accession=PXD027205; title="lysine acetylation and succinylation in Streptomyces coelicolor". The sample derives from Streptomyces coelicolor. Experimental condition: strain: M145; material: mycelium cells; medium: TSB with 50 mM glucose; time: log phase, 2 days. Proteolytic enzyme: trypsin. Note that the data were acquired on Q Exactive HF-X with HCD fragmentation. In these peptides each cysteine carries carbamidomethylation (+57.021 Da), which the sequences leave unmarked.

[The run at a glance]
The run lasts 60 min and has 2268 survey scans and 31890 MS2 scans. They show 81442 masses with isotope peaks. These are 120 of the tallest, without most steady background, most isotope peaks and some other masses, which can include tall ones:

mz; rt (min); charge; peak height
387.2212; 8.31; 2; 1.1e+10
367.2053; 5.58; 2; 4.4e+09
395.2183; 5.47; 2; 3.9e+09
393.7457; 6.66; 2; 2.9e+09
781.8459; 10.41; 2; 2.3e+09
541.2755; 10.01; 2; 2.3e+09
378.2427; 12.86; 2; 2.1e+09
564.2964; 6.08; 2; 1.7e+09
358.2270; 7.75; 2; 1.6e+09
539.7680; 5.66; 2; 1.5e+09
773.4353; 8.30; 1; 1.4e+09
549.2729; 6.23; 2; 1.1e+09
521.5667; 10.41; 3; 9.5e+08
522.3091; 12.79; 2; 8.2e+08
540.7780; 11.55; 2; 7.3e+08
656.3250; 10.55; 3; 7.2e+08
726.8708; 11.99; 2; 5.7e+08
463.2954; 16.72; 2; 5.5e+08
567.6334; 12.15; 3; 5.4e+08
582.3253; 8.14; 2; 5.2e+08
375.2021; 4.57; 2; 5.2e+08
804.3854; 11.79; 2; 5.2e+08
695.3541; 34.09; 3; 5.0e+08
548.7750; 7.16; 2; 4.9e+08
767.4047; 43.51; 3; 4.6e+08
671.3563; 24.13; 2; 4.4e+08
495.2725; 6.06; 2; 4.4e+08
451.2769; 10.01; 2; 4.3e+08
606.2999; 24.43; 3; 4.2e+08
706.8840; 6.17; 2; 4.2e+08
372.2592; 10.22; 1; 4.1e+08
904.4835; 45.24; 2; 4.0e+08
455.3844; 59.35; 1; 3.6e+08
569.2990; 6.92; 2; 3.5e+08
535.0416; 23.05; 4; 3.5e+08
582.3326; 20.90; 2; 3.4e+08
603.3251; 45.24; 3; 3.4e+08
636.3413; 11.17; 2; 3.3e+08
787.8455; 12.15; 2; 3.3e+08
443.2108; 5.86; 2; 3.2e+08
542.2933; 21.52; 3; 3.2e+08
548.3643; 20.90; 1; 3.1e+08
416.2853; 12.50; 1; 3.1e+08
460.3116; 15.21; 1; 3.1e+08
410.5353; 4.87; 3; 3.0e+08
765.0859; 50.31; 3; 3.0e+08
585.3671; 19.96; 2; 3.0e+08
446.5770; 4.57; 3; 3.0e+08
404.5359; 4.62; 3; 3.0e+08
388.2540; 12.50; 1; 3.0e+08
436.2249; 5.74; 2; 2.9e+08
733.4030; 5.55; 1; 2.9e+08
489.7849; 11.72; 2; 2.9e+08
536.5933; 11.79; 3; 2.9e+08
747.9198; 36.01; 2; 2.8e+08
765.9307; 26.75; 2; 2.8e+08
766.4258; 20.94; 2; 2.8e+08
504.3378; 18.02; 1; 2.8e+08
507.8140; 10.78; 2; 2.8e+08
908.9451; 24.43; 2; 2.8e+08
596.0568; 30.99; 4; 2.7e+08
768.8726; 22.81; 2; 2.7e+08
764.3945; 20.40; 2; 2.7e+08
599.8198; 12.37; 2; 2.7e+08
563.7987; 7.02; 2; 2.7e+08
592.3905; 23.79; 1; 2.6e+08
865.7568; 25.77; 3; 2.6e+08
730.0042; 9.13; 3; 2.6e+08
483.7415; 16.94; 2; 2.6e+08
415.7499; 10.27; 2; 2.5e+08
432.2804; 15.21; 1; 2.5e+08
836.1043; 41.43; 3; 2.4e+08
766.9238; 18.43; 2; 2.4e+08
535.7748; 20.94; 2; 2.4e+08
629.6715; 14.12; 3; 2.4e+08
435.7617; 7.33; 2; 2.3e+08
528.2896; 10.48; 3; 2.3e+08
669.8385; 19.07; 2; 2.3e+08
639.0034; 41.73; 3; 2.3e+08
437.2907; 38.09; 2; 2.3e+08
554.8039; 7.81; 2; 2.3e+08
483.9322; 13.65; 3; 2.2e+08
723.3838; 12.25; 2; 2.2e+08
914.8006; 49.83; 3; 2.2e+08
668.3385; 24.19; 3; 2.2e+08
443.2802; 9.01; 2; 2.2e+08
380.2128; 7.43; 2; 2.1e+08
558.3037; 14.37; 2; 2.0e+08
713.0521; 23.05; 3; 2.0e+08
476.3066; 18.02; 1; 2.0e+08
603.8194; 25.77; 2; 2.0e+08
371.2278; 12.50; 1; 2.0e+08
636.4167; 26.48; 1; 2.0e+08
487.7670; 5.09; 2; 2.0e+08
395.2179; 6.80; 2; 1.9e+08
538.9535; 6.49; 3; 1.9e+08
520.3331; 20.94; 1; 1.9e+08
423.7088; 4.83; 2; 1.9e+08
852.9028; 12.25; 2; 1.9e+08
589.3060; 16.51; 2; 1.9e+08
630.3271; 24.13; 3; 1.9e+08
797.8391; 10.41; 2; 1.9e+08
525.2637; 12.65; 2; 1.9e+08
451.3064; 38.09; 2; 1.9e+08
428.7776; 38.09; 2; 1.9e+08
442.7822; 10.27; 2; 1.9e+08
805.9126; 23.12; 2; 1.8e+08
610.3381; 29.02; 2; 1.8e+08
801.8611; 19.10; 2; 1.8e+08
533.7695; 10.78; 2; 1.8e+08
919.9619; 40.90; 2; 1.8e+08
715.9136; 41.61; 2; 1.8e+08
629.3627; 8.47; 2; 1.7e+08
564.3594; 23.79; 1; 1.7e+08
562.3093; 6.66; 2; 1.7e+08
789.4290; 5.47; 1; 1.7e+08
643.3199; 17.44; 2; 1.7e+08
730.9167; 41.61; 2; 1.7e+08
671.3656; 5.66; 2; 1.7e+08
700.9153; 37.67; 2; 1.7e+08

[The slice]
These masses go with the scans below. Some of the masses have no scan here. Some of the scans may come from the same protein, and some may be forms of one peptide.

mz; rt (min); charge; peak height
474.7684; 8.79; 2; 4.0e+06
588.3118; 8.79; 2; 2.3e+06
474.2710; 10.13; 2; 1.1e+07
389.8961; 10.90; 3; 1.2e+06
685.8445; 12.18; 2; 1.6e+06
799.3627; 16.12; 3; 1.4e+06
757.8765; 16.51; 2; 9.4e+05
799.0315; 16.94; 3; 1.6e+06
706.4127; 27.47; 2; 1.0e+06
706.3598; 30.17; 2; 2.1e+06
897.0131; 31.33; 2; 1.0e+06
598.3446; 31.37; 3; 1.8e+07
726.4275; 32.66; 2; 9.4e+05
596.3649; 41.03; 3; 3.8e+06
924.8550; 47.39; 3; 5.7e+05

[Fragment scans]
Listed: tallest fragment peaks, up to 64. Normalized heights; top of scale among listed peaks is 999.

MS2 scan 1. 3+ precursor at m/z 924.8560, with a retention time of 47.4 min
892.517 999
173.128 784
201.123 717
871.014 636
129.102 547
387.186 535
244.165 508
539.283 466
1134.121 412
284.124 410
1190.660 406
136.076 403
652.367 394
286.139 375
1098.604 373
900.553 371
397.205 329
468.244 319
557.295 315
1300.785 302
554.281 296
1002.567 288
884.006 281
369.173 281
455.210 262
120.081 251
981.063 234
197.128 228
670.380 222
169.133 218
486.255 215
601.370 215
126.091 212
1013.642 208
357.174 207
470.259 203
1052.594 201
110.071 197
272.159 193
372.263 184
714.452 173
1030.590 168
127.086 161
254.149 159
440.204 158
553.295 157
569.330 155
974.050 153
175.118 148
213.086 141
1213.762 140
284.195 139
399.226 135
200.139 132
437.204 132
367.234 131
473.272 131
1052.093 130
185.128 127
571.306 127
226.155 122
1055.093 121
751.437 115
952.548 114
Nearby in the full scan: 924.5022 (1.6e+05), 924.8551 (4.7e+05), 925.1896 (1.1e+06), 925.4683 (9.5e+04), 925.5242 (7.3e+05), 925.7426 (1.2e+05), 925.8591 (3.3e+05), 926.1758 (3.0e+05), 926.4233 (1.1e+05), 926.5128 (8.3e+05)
Assigned peaks: y2 at 244.165 | y3 at 372.263 | y6 at 601.370 | y7 at 714.452 | y9 at 900.553 | y10 at 1013.642 | y12 at 1213.762 | y13 at 1300.785 | y18++ at 892.517 | y19++ at 974.050 | y20++ at 1002.567 | y21++ at 1052.093 | b2 at 201.123 | b3 at 272.159 | b4 at 387.186 | b5 at 486.255 | b6 at 557.295 | b7 at 670.380 | y1-H2O at 129.102 | y2-H2O at 226.155 | y18-NH3++ at 884.006 | b3-H2O at 254.149 | b4-H2O at 369.173 | b5-H2O at 468.244 | b6-H2O at 539.283 | b7-H2O at 652.367 | b8-H2O at 751.437 | a2 at 173.128 | internal-AL at 185.128 | internal-AK at 200.139 | internal-VAL at 284.195 | internal-VAD at 286.139 | internal-ADVA at 357.174 | internal-DVAL at 399.226 | imm(Y) at 136.076 | y21++ iso1 at 1052.594
Best hit: TVADVALVGYPSAGK(carb)SSLISVLSAAKPK (60%) / other (40%)
Protein: GTPase Obg (obg, P95722), if the peptide is right

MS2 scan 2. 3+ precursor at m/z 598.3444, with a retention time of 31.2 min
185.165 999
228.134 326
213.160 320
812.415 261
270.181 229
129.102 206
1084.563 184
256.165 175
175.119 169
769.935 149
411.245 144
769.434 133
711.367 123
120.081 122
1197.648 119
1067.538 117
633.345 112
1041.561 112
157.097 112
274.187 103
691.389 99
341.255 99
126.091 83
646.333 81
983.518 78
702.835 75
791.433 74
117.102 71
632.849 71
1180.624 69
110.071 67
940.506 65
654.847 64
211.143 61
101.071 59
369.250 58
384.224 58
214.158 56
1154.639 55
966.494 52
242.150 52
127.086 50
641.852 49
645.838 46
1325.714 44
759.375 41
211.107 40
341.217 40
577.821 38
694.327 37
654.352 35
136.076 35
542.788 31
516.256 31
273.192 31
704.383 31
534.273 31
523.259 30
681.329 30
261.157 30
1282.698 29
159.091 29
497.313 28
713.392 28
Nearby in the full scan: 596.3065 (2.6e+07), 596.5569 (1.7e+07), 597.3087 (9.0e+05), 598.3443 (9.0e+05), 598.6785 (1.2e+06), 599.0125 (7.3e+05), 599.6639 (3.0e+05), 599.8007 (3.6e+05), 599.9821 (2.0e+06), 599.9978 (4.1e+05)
Assigned peaks: y1 at 175.119 | y2 at 274.187 | y3 at 411.245 | y5 at 711.367 | y6 at 812.415 | y7 at 940.506 | y8 at 1041.561 | y9 at 1154.639 | y9++ at 577.821 | y10 at 1282.698 | y10++ at 641.852 | y11++ at 691.389 | y13++ at 769.434 | b1 at 157.097 | b2 at 256.165 | y10-H2O++ at 632.849 | y10-NH3++ at 633.345 | a1 at 129.102 | internal-VQL at 341.217 | internal-GVVQ at 384.224 | imm(Q) at 101.071 | imm(H) at 110.071 | imm(W) at 159.091 | y13++ iso1 at 769.935
Best hit: (carb)-LVGVVQLTKTNWHVR (50%) / LVGVVQLTK(carb)TNWHVR (35%) / other (15%)
Protein: Acetyltransferase (SCO1556, Q9L1C6)

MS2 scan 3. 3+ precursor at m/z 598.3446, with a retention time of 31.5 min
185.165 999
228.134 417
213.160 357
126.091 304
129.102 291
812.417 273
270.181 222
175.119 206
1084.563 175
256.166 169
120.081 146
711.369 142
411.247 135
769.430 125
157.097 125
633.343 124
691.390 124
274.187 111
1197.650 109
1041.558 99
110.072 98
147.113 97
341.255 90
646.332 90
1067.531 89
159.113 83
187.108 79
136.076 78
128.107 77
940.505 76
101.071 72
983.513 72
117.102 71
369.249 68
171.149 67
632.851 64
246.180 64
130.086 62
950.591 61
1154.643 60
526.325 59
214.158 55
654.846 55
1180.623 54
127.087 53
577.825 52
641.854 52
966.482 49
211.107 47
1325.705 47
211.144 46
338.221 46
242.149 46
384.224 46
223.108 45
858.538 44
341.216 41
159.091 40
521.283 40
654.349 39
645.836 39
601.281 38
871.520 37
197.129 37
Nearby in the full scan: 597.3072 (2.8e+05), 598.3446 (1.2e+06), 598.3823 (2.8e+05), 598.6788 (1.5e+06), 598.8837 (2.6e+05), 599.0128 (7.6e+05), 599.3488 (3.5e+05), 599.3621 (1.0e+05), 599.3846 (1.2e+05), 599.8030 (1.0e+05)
Assigned peaks: no ion series assigned
Best hit: unidentified

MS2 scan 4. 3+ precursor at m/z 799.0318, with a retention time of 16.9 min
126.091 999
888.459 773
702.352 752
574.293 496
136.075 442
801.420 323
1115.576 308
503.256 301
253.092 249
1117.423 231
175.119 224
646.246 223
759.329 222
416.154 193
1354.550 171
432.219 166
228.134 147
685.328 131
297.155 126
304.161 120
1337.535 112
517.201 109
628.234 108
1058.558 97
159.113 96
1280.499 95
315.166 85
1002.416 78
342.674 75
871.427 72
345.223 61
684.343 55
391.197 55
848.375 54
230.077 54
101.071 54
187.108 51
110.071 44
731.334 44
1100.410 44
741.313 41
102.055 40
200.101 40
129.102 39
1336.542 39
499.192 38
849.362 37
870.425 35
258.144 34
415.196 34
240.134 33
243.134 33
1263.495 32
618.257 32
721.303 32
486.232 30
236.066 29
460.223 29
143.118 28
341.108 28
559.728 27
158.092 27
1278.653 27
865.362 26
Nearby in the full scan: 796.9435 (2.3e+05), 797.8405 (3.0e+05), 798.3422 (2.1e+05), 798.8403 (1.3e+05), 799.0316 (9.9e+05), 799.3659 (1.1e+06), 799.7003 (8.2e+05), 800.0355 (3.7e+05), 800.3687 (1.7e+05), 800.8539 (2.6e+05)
Assigned peaks: y1 at 175.119 | y2 at 304.161 | y3 at 432.219 | y4 at 503.256 | y5 at 574.293 | y6 at 702.352 | y7 at 801.420 | y8 at 888.459 | y9 at 1058.558 | y10 at 1115.576 | y11 at 1278.653 | b2 at 253.092 | b3 at 416.154 | b4 at 517.201 | b5 at 646.246 | b6 at 759.329 | b8 at 1002.416 | b10 at 1280.499 | b11 at 1337.535 | y1-NH3 at 158.092 | y3-NH3 at 415.196 | y4-NH3 at 486.232 | y6-H2O at 684.343 | y6-NH3 at 685.328 | y6-H2O++ at 342.674 | y8-NH3 at 871.427 | b4-H2O at 499.192 | b5-H2O at 628.234 | b6-H2O at 741.313 | b9-NH3 at 1100.410 | a6 at 731.334 | internal-SV-CO at 159.113 | internal-SV at 187.108 | internal-QA at 200.101 | internal-GK(ac) at 228.134 | internal-ND at 230.077 | internal-K(ac)S-H2O at 240.134 | internal-EL at 243.134 | internal-K(ac)S at 258.144 | internal-GK(ac)S-H2O at 297.155 | internal-GK(ac)S at 315.166 | internal-YGK(ac) at 391.197 | imm(Q) at 101.071 | imm(E) at 102.055 | imm(H) at 110.071 | imm(K(ac)-NH3) at 126.091 | imm(Y) at 136.075 | imm(K(ac)) at 143.118
Best hit: DHYTELENDYGK(ac)SVQAAQER (99%)
Protein: histidine kinase (cvnA13, Q9ADJ6)

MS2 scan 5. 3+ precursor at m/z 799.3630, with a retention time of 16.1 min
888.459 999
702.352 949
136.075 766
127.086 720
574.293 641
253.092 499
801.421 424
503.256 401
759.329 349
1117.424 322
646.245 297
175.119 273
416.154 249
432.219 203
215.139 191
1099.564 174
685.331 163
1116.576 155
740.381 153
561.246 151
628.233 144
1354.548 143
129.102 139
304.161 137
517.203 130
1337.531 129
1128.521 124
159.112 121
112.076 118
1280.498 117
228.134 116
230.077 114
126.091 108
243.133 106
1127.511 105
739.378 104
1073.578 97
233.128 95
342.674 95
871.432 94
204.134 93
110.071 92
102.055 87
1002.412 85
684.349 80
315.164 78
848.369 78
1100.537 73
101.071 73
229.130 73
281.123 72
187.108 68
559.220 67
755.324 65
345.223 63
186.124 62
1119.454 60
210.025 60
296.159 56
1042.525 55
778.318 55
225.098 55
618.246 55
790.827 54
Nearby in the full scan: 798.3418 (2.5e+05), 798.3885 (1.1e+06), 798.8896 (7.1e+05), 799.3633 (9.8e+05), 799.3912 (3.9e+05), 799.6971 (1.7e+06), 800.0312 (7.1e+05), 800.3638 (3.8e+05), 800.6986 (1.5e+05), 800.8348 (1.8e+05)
Against scan 4, the neutral mass is about 0.99 Da heavier. The peaks in common include that scan's y1, y2, y3, y4, y5, y6, y7 and y8. Moved by the same mass: scan 4's y10 to 1116.576.
Assigned peaks: y1 at 175.119 | y2 at 304.161 | y3 at 432.219 | y4 at 503.256 | y5 at 574.293 | y6 at 702.352 | y7 at 801.421 | y8 at 888.459 | y10 at 1116.576 | b2 at 253.092 | b3 at 416.154 | b4 at 517.203 | b5 at 646.245 | b6 at 759.329 | b8 at 1002.412 | b9++ at 559.220 | b10 at 1280.498 | b11 at 1337.531 | y6-NH3 at 685.331 | y6-H2O++ at 342.674 | y8-NH3 at 871.432 | y9-NH3 at 1042.525 | b5-H2O at 628.233 | a2 at 225.098 | a5 at 618.246 | internal-SV-CO at 159.112 | internal-SV at 187.108 | internal-EL-CO at 215.139 | internal-VQ at 228.134 | internal-GK(carb) at 229.130 | internal-ND at 230.077 | internal-EL at 243.133 | internal-SVQ at 315.164 | imm(Q) at 101.071 | imm(E) at 102.055 | imm(H) at 110.071 | imm(Y) at 136.075
Best hit: DHYTELENDYGK(carb)SVQAAQER (90%)
Protein: histidine kinase (cvnA13, Q9ADJ6)

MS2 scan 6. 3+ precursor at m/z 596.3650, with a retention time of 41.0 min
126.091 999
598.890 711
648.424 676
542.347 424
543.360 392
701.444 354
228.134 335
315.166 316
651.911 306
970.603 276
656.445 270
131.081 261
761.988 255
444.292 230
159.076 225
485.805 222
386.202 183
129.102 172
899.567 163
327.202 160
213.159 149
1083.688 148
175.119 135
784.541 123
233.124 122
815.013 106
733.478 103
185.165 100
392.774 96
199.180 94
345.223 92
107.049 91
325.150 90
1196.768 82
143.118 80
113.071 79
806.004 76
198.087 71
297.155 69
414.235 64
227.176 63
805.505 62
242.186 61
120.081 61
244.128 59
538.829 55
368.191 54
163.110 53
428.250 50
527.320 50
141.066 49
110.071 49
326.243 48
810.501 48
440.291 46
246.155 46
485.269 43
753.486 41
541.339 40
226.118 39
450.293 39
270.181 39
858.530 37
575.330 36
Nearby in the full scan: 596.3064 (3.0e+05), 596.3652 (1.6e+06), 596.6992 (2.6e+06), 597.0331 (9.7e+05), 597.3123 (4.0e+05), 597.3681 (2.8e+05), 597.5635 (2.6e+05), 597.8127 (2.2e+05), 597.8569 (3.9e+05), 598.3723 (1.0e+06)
Assigned peaks: no ion series assigned
Best hit: unidentified

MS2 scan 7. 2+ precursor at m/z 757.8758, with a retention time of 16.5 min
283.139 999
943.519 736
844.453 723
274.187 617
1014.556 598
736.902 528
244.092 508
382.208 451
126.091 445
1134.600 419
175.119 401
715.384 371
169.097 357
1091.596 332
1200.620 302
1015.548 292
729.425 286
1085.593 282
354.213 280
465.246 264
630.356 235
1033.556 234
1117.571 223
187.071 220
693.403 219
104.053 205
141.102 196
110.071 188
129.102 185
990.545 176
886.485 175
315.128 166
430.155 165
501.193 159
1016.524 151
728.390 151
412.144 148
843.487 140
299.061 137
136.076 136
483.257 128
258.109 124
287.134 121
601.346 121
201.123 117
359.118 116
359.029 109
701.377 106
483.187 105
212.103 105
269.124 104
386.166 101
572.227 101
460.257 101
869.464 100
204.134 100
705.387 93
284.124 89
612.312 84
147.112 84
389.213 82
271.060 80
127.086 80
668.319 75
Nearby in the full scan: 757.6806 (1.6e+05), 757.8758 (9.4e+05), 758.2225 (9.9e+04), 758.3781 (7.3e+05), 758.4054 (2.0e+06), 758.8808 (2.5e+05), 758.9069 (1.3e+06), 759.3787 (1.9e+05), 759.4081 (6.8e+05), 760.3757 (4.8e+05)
Assigned peaks: y1 at 175.119 | y2 at 274.187 | y3 at 389.213 | y5 at 630.356 | y6 at 729.425 | y7 at 844.453 | y8 at 943.519 | y9 at 1014.556 | y10 at 1085.593 | y11 at 1200.620 | b2 at 187.071 | b3 at 244.092 | b4 at 315.128 | b5 at 430.155 | b6 at 501.193 | b7 at 572.227 | b5-H2O at 412.144 | b6-H2O at 483.187 | a4 at 287.134 | internal-ADA at 258.109 | internal-DGAD at 359.118 | imm(K(ac)-NH3) at 126.091
Best hit: ADGADAAVDVK(ac)ADVR (99%)
Protein: Iron-siderophore permease transmembrane protein (SCO0496, Q9RK10)

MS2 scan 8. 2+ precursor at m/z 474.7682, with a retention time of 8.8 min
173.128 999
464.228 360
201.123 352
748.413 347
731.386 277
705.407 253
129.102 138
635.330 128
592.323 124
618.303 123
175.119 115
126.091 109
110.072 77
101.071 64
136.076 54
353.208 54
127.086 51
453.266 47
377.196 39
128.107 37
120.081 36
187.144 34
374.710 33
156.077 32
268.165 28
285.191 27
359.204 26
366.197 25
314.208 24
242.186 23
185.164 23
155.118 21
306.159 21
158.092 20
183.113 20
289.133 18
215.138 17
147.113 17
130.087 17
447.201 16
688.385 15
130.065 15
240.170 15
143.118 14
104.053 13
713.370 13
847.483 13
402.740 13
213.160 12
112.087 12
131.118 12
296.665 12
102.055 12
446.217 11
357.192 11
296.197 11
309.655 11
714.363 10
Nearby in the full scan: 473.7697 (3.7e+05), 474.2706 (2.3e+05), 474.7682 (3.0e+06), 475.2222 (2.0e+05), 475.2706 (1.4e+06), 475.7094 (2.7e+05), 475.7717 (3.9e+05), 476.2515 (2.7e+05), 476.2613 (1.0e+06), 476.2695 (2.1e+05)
Assigned peaks: y1 at 175.119 | y2 at 306.159 | y3 at 377.196 | y4 at 464.228 | y5 at 635.330 | y6 at 748.413 | y6++ at 374.710 | y7 at 847.483 | b2 at 201.123 | b3 at 314.208 | y1-NH3 at 158.092 | y2-NH3 at 289.133 | y4-H2O at 446.217 | y4-NH3 at 447.201 | y5-NH3 at 618.303 | y5-NH3++ at 309.655 | y6-NH3 at 731.386 | y6-NH3++ at 366.197 | b2-H2O at 183.113 | b3-H2O at 296.197 | a2 at 173.128 | internal-VL-CO at 185.164 | internal-VL at 213.160 | internal-LK(carb) at 285.191 | imm(M) at 104.053 | imm(R-NH3) at 112.087
Best hit: TVLK(carb)SAMR (90%)
Protein: histidine kinase (cvnA13, Q9ADJ6)

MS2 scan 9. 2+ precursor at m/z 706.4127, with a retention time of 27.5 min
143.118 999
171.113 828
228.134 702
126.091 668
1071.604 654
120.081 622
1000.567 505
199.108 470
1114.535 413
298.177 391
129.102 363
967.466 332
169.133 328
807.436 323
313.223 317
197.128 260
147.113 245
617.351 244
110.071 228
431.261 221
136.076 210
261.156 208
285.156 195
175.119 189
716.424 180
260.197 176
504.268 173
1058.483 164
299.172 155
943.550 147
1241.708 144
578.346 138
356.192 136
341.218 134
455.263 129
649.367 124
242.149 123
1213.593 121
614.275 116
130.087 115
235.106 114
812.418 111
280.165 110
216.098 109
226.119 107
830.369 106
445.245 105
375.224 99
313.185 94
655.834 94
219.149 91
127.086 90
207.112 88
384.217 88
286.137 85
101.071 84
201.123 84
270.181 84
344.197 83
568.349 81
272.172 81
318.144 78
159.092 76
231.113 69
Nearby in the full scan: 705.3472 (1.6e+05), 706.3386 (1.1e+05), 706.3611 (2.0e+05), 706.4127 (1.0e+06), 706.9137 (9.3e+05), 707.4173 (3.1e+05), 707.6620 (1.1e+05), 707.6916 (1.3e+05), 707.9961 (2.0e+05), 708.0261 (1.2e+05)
Assigned peaks: y1 at 147.113 | y2 at 260.197 | y3 at 375.224 | y4 at 504.268 | y5 at 617.351 | y6 at 716.424 | y8 at 943.550 | y9 at 1000.567 | y10 at 1071.604 | y12 at 1241.708 | b2 at 171.113 | b3 at 228.134 | b4 at 341.218 | y1-H2O at 129.102 | y1-NH3 at 130.087 | a2 at 143.118 | a4 at 313.223 | internal-GIA at 242.149 | internal-VGI at 270.181 | internal-GGK(ac) at 285.156 | internal-GIAG at 299.172 | internal-AGGK(ac) at 356.192 | imm(K(ac)-NH3) at 126.091
Best hit: AVGIAGGK(ac)VIEDIK (99%)
Protein: Secreted protein (SCO0888, Q9RD22)

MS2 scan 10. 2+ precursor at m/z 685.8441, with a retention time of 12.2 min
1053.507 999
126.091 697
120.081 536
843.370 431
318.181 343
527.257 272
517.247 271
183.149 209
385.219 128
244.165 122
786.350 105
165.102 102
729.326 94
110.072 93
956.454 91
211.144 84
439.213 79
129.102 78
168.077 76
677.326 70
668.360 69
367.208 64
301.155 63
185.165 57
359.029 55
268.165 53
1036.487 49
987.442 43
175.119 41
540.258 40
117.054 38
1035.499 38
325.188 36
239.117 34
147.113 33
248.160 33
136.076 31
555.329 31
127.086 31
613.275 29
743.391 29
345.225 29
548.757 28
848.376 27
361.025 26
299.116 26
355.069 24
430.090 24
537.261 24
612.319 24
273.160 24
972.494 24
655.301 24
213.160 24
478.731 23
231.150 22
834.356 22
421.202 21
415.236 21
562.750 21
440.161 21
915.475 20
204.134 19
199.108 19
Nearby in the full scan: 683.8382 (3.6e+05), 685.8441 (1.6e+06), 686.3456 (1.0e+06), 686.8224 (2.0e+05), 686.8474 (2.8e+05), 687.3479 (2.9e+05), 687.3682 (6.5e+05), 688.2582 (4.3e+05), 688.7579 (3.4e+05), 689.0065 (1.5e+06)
Assigned peaks: y1 at 175.119 | y6 at 517.247 | y8 at 729.326 | y9 at 786.350 | y10 at 843.370 | y11 at 956.454 | y11++ at 478.731 | y12 at 1053.507 | y12++ at 527.257 | b2 at 318.181 | b3 at 415.236 | y12-H2O at 1035.499 | y12-NH3 at 1036.487 | b2-NH3 at 301.155 | parent-NH3++ at 677.326 | internal-PL-CO at 183.149 | internal-PL at 211.144 | internal-K(ac)P at 268.165 | internal-PLGG at 325.188 | imm(F) at 120.081 | imm(K(ac)-NH3) at 126.091
Best hit: FK(ac)PLGGPDGGNGGR (99%)
Protein: GTPase Obg (obg, P95722)

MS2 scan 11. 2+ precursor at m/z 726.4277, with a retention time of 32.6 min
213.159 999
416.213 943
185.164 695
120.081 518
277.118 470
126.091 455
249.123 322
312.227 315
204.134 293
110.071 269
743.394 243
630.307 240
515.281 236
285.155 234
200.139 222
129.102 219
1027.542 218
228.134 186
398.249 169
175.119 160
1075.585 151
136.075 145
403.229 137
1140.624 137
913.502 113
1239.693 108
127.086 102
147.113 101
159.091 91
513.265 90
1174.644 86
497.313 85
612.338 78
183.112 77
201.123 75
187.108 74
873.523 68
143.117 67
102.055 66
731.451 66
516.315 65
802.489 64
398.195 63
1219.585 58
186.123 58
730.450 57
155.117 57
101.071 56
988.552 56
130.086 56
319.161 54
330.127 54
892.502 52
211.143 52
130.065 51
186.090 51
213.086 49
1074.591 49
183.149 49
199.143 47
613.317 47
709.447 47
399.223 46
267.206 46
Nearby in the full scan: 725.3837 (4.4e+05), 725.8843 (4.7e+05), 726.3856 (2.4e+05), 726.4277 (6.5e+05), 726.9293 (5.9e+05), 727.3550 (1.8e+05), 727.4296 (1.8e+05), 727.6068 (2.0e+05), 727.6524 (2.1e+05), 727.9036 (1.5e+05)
Assigned peaks: y1 at 147.113 | y2 at 204.134 | y3 at 319.161 | y4 at 416.213 | y5 at 515.281 | y6 at 630.307 | y7 at 743.394 | y8 at 913.502 | y9 at 1027.542 | y10 at 1140.624 | y11 at 1239.693 | b2 at 213.159 | b3 at 312.227 | y1-H2O at 129.102 | y1-NH3 at 130.086 | y2-H2O at 186.123 | y2-NH3 at 187.108 | a2 at 185.164 | internal-VV at 199.143 | internal-LN-CO at 200.139 | internal-PD at 213.086 | internal-LN at 228.134 | internal-NK(ac) at 285.155 | internal-K(ac)ID at 399.223 | internal-NK(ac)ID at 513.265 | imm(K(ac)-NH3) at 126.091 | imm(K(ac)) at 143.117
Best hit: IVVLNK(ac)IDVPDGK (99%)
Protein: GTPase Obg (obg, P95722)

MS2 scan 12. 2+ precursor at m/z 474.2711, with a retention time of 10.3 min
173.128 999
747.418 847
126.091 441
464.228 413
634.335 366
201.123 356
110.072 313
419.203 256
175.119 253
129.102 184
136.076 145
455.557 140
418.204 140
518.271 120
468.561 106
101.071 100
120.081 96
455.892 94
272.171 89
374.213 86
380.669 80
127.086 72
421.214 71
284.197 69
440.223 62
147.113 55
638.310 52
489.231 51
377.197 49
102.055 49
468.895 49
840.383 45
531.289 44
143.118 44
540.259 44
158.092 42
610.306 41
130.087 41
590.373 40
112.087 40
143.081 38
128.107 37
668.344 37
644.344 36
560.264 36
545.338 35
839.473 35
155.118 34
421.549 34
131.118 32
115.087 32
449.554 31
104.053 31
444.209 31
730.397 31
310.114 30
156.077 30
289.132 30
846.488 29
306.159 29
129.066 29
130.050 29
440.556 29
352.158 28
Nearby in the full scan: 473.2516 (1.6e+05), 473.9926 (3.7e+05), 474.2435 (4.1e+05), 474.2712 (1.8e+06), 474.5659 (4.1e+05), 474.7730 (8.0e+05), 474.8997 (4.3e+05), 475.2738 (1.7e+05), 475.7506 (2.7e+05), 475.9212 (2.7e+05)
Against scan 8, this peptide measures about 0.99 Da lighter. Recurring here: scan 8's b2, y1, y2, y3 and y4. Shifted by that mass, divided by the ion's charge: scan 8's y5 to 634.335, y6 to 747.418, y6++ to 374.213, y7 to 846.488.
Assigned peaks: y1 at 175.119 | y2 at 306.159 | y3 at 377.197 | y4 at 464.228 | y5 at 634.335 | y6 at 747.418 | y6++ at 374.213 | y7 at 846.488 | b2 at 201.123 | y1-NH3 at 158.092 | y2-NH3 at 289.132 | y6-NH3 at 730.397 | a2 at 173.128 | internal-LK(ac) at 284.197 | imm(M) at 104.053 | imm(R-NH3) at 112.087 | imm(K(ac)-NH3) at 126.091 | imm(K(ac)) at 143.118
Best hit: TVLK(ac)SAMR (99%)
Protein: histidine kinase (cvnA13, Q9ADJ6)

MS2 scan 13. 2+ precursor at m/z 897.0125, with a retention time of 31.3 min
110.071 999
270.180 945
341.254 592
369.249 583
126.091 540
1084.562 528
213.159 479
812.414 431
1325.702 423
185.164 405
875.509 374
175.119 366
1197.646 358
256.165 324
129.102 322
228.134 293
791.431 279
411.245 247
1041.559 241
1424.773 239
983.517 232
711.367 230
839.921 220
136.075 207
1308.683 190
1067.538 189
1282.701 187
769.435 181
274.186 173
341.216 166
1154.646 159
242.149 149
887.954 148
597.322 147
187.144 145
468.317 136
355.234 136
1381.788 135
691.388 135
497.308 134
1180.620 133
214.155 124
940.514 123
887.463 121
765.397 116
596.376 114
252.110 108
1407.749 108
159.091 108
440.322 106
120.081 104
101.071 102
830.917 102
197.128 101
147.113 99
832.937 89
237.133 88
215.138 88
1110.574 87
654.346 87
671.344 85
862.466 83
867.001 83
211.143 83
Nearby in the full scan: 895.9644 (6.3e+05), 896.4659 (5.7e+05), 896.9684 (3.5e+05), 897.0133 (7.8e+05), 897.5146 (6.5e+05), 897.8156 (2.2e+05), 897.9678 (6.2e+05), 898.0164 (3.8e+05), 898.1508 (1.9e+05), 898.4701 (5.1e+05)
Assigned peaks: y1 at 175.119 | y2 at 274.186 | y3 at 411.245 | y4 at 597.322 | y5 at 711.367 | y6 at 812.414 | y7 at 983.517 | y8 at 1084.562 | y9 at 1197.646 | y10 at 1325.702 | y11 at 1424.773 | b2 at 213.159 | b3 at 270.180 | b4 at 369.249 | b5 at 468.317 | b6 at 596.376 | y8-NH3 at 1067.538 | y9-NH3 at 1180.620 | y10-NH3 at 1308.683 | y10-H2O++ at 654.346 | y11-NH3 at 1407.749 | a2 at 185.164 | a4 at 341.254 | a5 at 440.322 | internal-LT-CO at 187.144 | internal-LT-H2O at 197.128 | internal-QL-CO at 214.155 | internal-LT at 215.138 | internal-VQ at 228.134 | internal-HV at 237.133 | internal-QL at 242.149 | internal-VGV at 256.165 | internal-VQL at 341.216 | internal-VGVV at 355.234 | imm(Q) at 101.071 | imm(H) at 110.071 | imm(W) at 159.091
Best hit: LVGVVQLTK(carb)TNWHVR (90%)
Protein: Acetyltransferase (SCO1556, Q9L1C6)

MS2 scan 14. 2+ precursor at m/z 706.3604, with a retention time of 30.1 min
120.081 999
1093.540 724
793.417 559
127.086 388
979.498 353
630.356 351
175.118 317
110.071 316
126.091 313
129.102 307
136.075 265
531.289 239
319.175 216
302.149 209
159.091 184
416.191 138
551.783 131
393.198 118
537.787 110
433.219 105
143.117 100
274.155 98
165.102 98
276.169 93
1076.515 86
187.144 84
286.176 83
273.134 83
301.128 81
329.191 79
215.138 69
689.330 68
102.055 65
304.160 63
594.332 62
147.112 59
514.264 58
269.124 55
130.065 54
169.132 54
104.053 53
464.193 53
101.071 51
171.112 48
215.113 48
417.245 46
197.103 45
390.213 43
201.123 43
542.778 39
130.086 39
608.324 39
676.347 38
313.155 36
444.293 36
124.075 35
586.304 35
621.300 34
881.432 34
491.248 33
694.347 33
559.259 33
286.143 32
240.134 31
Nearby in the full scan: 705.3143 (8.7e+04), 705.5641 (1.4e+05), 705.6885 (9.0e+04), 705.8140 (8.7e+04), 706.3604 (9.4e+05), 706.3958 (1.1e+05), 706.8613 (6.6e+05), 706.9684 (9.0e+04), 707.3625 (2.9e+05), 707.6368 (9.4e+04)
Assigned peaks: no ion series assigned
Best hit: no reliable match

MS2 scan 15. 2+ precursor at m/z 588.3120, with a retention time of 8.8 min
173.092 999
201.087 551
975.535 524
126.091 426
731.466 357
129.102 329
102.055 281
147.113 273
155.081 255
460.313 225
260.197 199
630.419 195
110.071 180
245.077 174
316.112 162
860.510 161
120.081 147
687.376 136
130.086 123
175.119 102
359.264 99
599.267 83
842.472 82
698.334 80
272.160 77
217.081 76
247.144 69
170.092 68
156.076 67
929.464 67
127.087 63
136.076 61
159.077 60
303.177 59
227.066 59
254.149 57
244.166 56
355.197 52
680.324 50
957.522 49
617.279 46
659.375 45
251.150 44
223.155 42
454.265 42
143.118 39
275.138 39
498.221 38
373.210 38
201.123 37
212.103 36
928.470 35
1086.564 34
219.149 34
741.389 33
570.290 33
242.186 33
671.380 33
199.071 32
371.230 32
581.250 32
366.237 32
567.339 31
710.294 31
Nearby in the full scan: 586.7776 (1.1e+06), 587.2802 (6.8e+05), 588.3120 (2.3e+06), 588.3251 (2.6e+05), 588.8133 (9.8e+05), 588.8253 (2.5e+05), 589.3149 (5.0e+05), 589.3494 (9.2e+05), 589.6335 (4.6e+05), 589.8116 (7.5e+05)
Assigned peaks: y1 at 147.113 | y2 at 260.197 | y3 at 359.264 | y4 at 460.313 | y5 at 630.419 | y6 at 731.466 | y6++ at 366.237 | y7 at 860.510 | y8 at 975.535 | b2 at 201.087 | b3 at 316.112 | y1-H2O at 129.102 | y1-NH3 at 130.086 | y2-H2O at 242.186 | y8-H2O at 957.522 | y9-H2O at 1086.564 | a2 at 173.092 | internal-TV at 201.123 | internal-ED-CO at 217.081 | internal-ED-H2O at 227.066 | internal-TK(ac)-CO at 244.166 | internal-ED at 245.077 | internal-TK(ac)-H2O at 254.149 | internal-TK(ac) at 272.160 | internal-TK(ac)T-H2O at 355.197 | internal-K(ac)TV at 371.230 | internal-TK(ac)T at 373.210 | imm(E) at 102.055 | imm(K(ac)-NH3) at 126.091 | imm(K(ac)) at 143.118
Best hit: AEDETK(ac)TVLK (99%)
Protein: histidine kinase (cvnA13, Q9ADJ6)

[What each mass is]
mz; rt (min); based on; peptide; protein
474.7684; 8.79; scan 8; TVLK(carb)SAMR; cvnA13
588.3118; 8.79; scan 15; AEDETK(ac)TVLK; cvnA13
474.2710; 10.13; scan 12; TVLK(ac)SAMR; cvnA13
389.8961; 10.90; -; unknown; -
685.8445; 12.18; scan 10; FK(ac)PLGGPDGGNGGR; obg
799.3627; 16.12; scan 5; DHYTELENDYGK(carb)SVQAAQER; cvnA13
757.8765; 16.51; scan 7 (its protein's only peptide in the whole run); ADGADAAVDVK(ac)ADVR; Iron-siderophore permease transmembrane protein (Q9RK10) (rests on one peptide)
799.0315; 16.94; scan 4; DHYTELENDYGK(ac)SVQAAQER; cvnA13
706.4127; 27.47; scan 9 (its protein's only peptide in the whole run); AVGIAGGK(ac)VIEDIK; Secreted protein (Q9RD22) (rests on one peptide)
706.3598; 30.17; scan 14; unknown; -
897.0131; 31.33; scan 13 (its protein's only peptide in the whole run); LVGVVQLTK(carb)TNWHVR; Acetyltransferase (Q9L1C6) (rests on one peptide)
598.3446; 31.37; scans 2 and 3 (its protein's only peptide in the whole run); (carb)-LVGVVQLTKTNWHVR (site uncertain); Acetyltransferase (Q9L1C6) (rests on one peptide)
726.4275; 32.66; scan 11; IVVLNK(ac)IDVPDGK; obg
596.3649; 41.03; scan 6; unknown; -
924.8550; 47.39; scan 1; TVADVALVGYPSAGK(carb)SSLISVLSAAKPK (uncertain); obg, if the peptide is right

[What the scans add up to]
- Scans 4, 5, 8, 12 and 15: 3 peptides of histidine kinase (cvnA13, Q9ADJ6). These scans cover residues 43-76 of its 400 residues.
- Scans 10 and 11: 2 peptides of GTPase Obg (obg, P95722). These scans cover residues 29-42 and 278-290 of its 478 residues. Scan 1 may belong here too.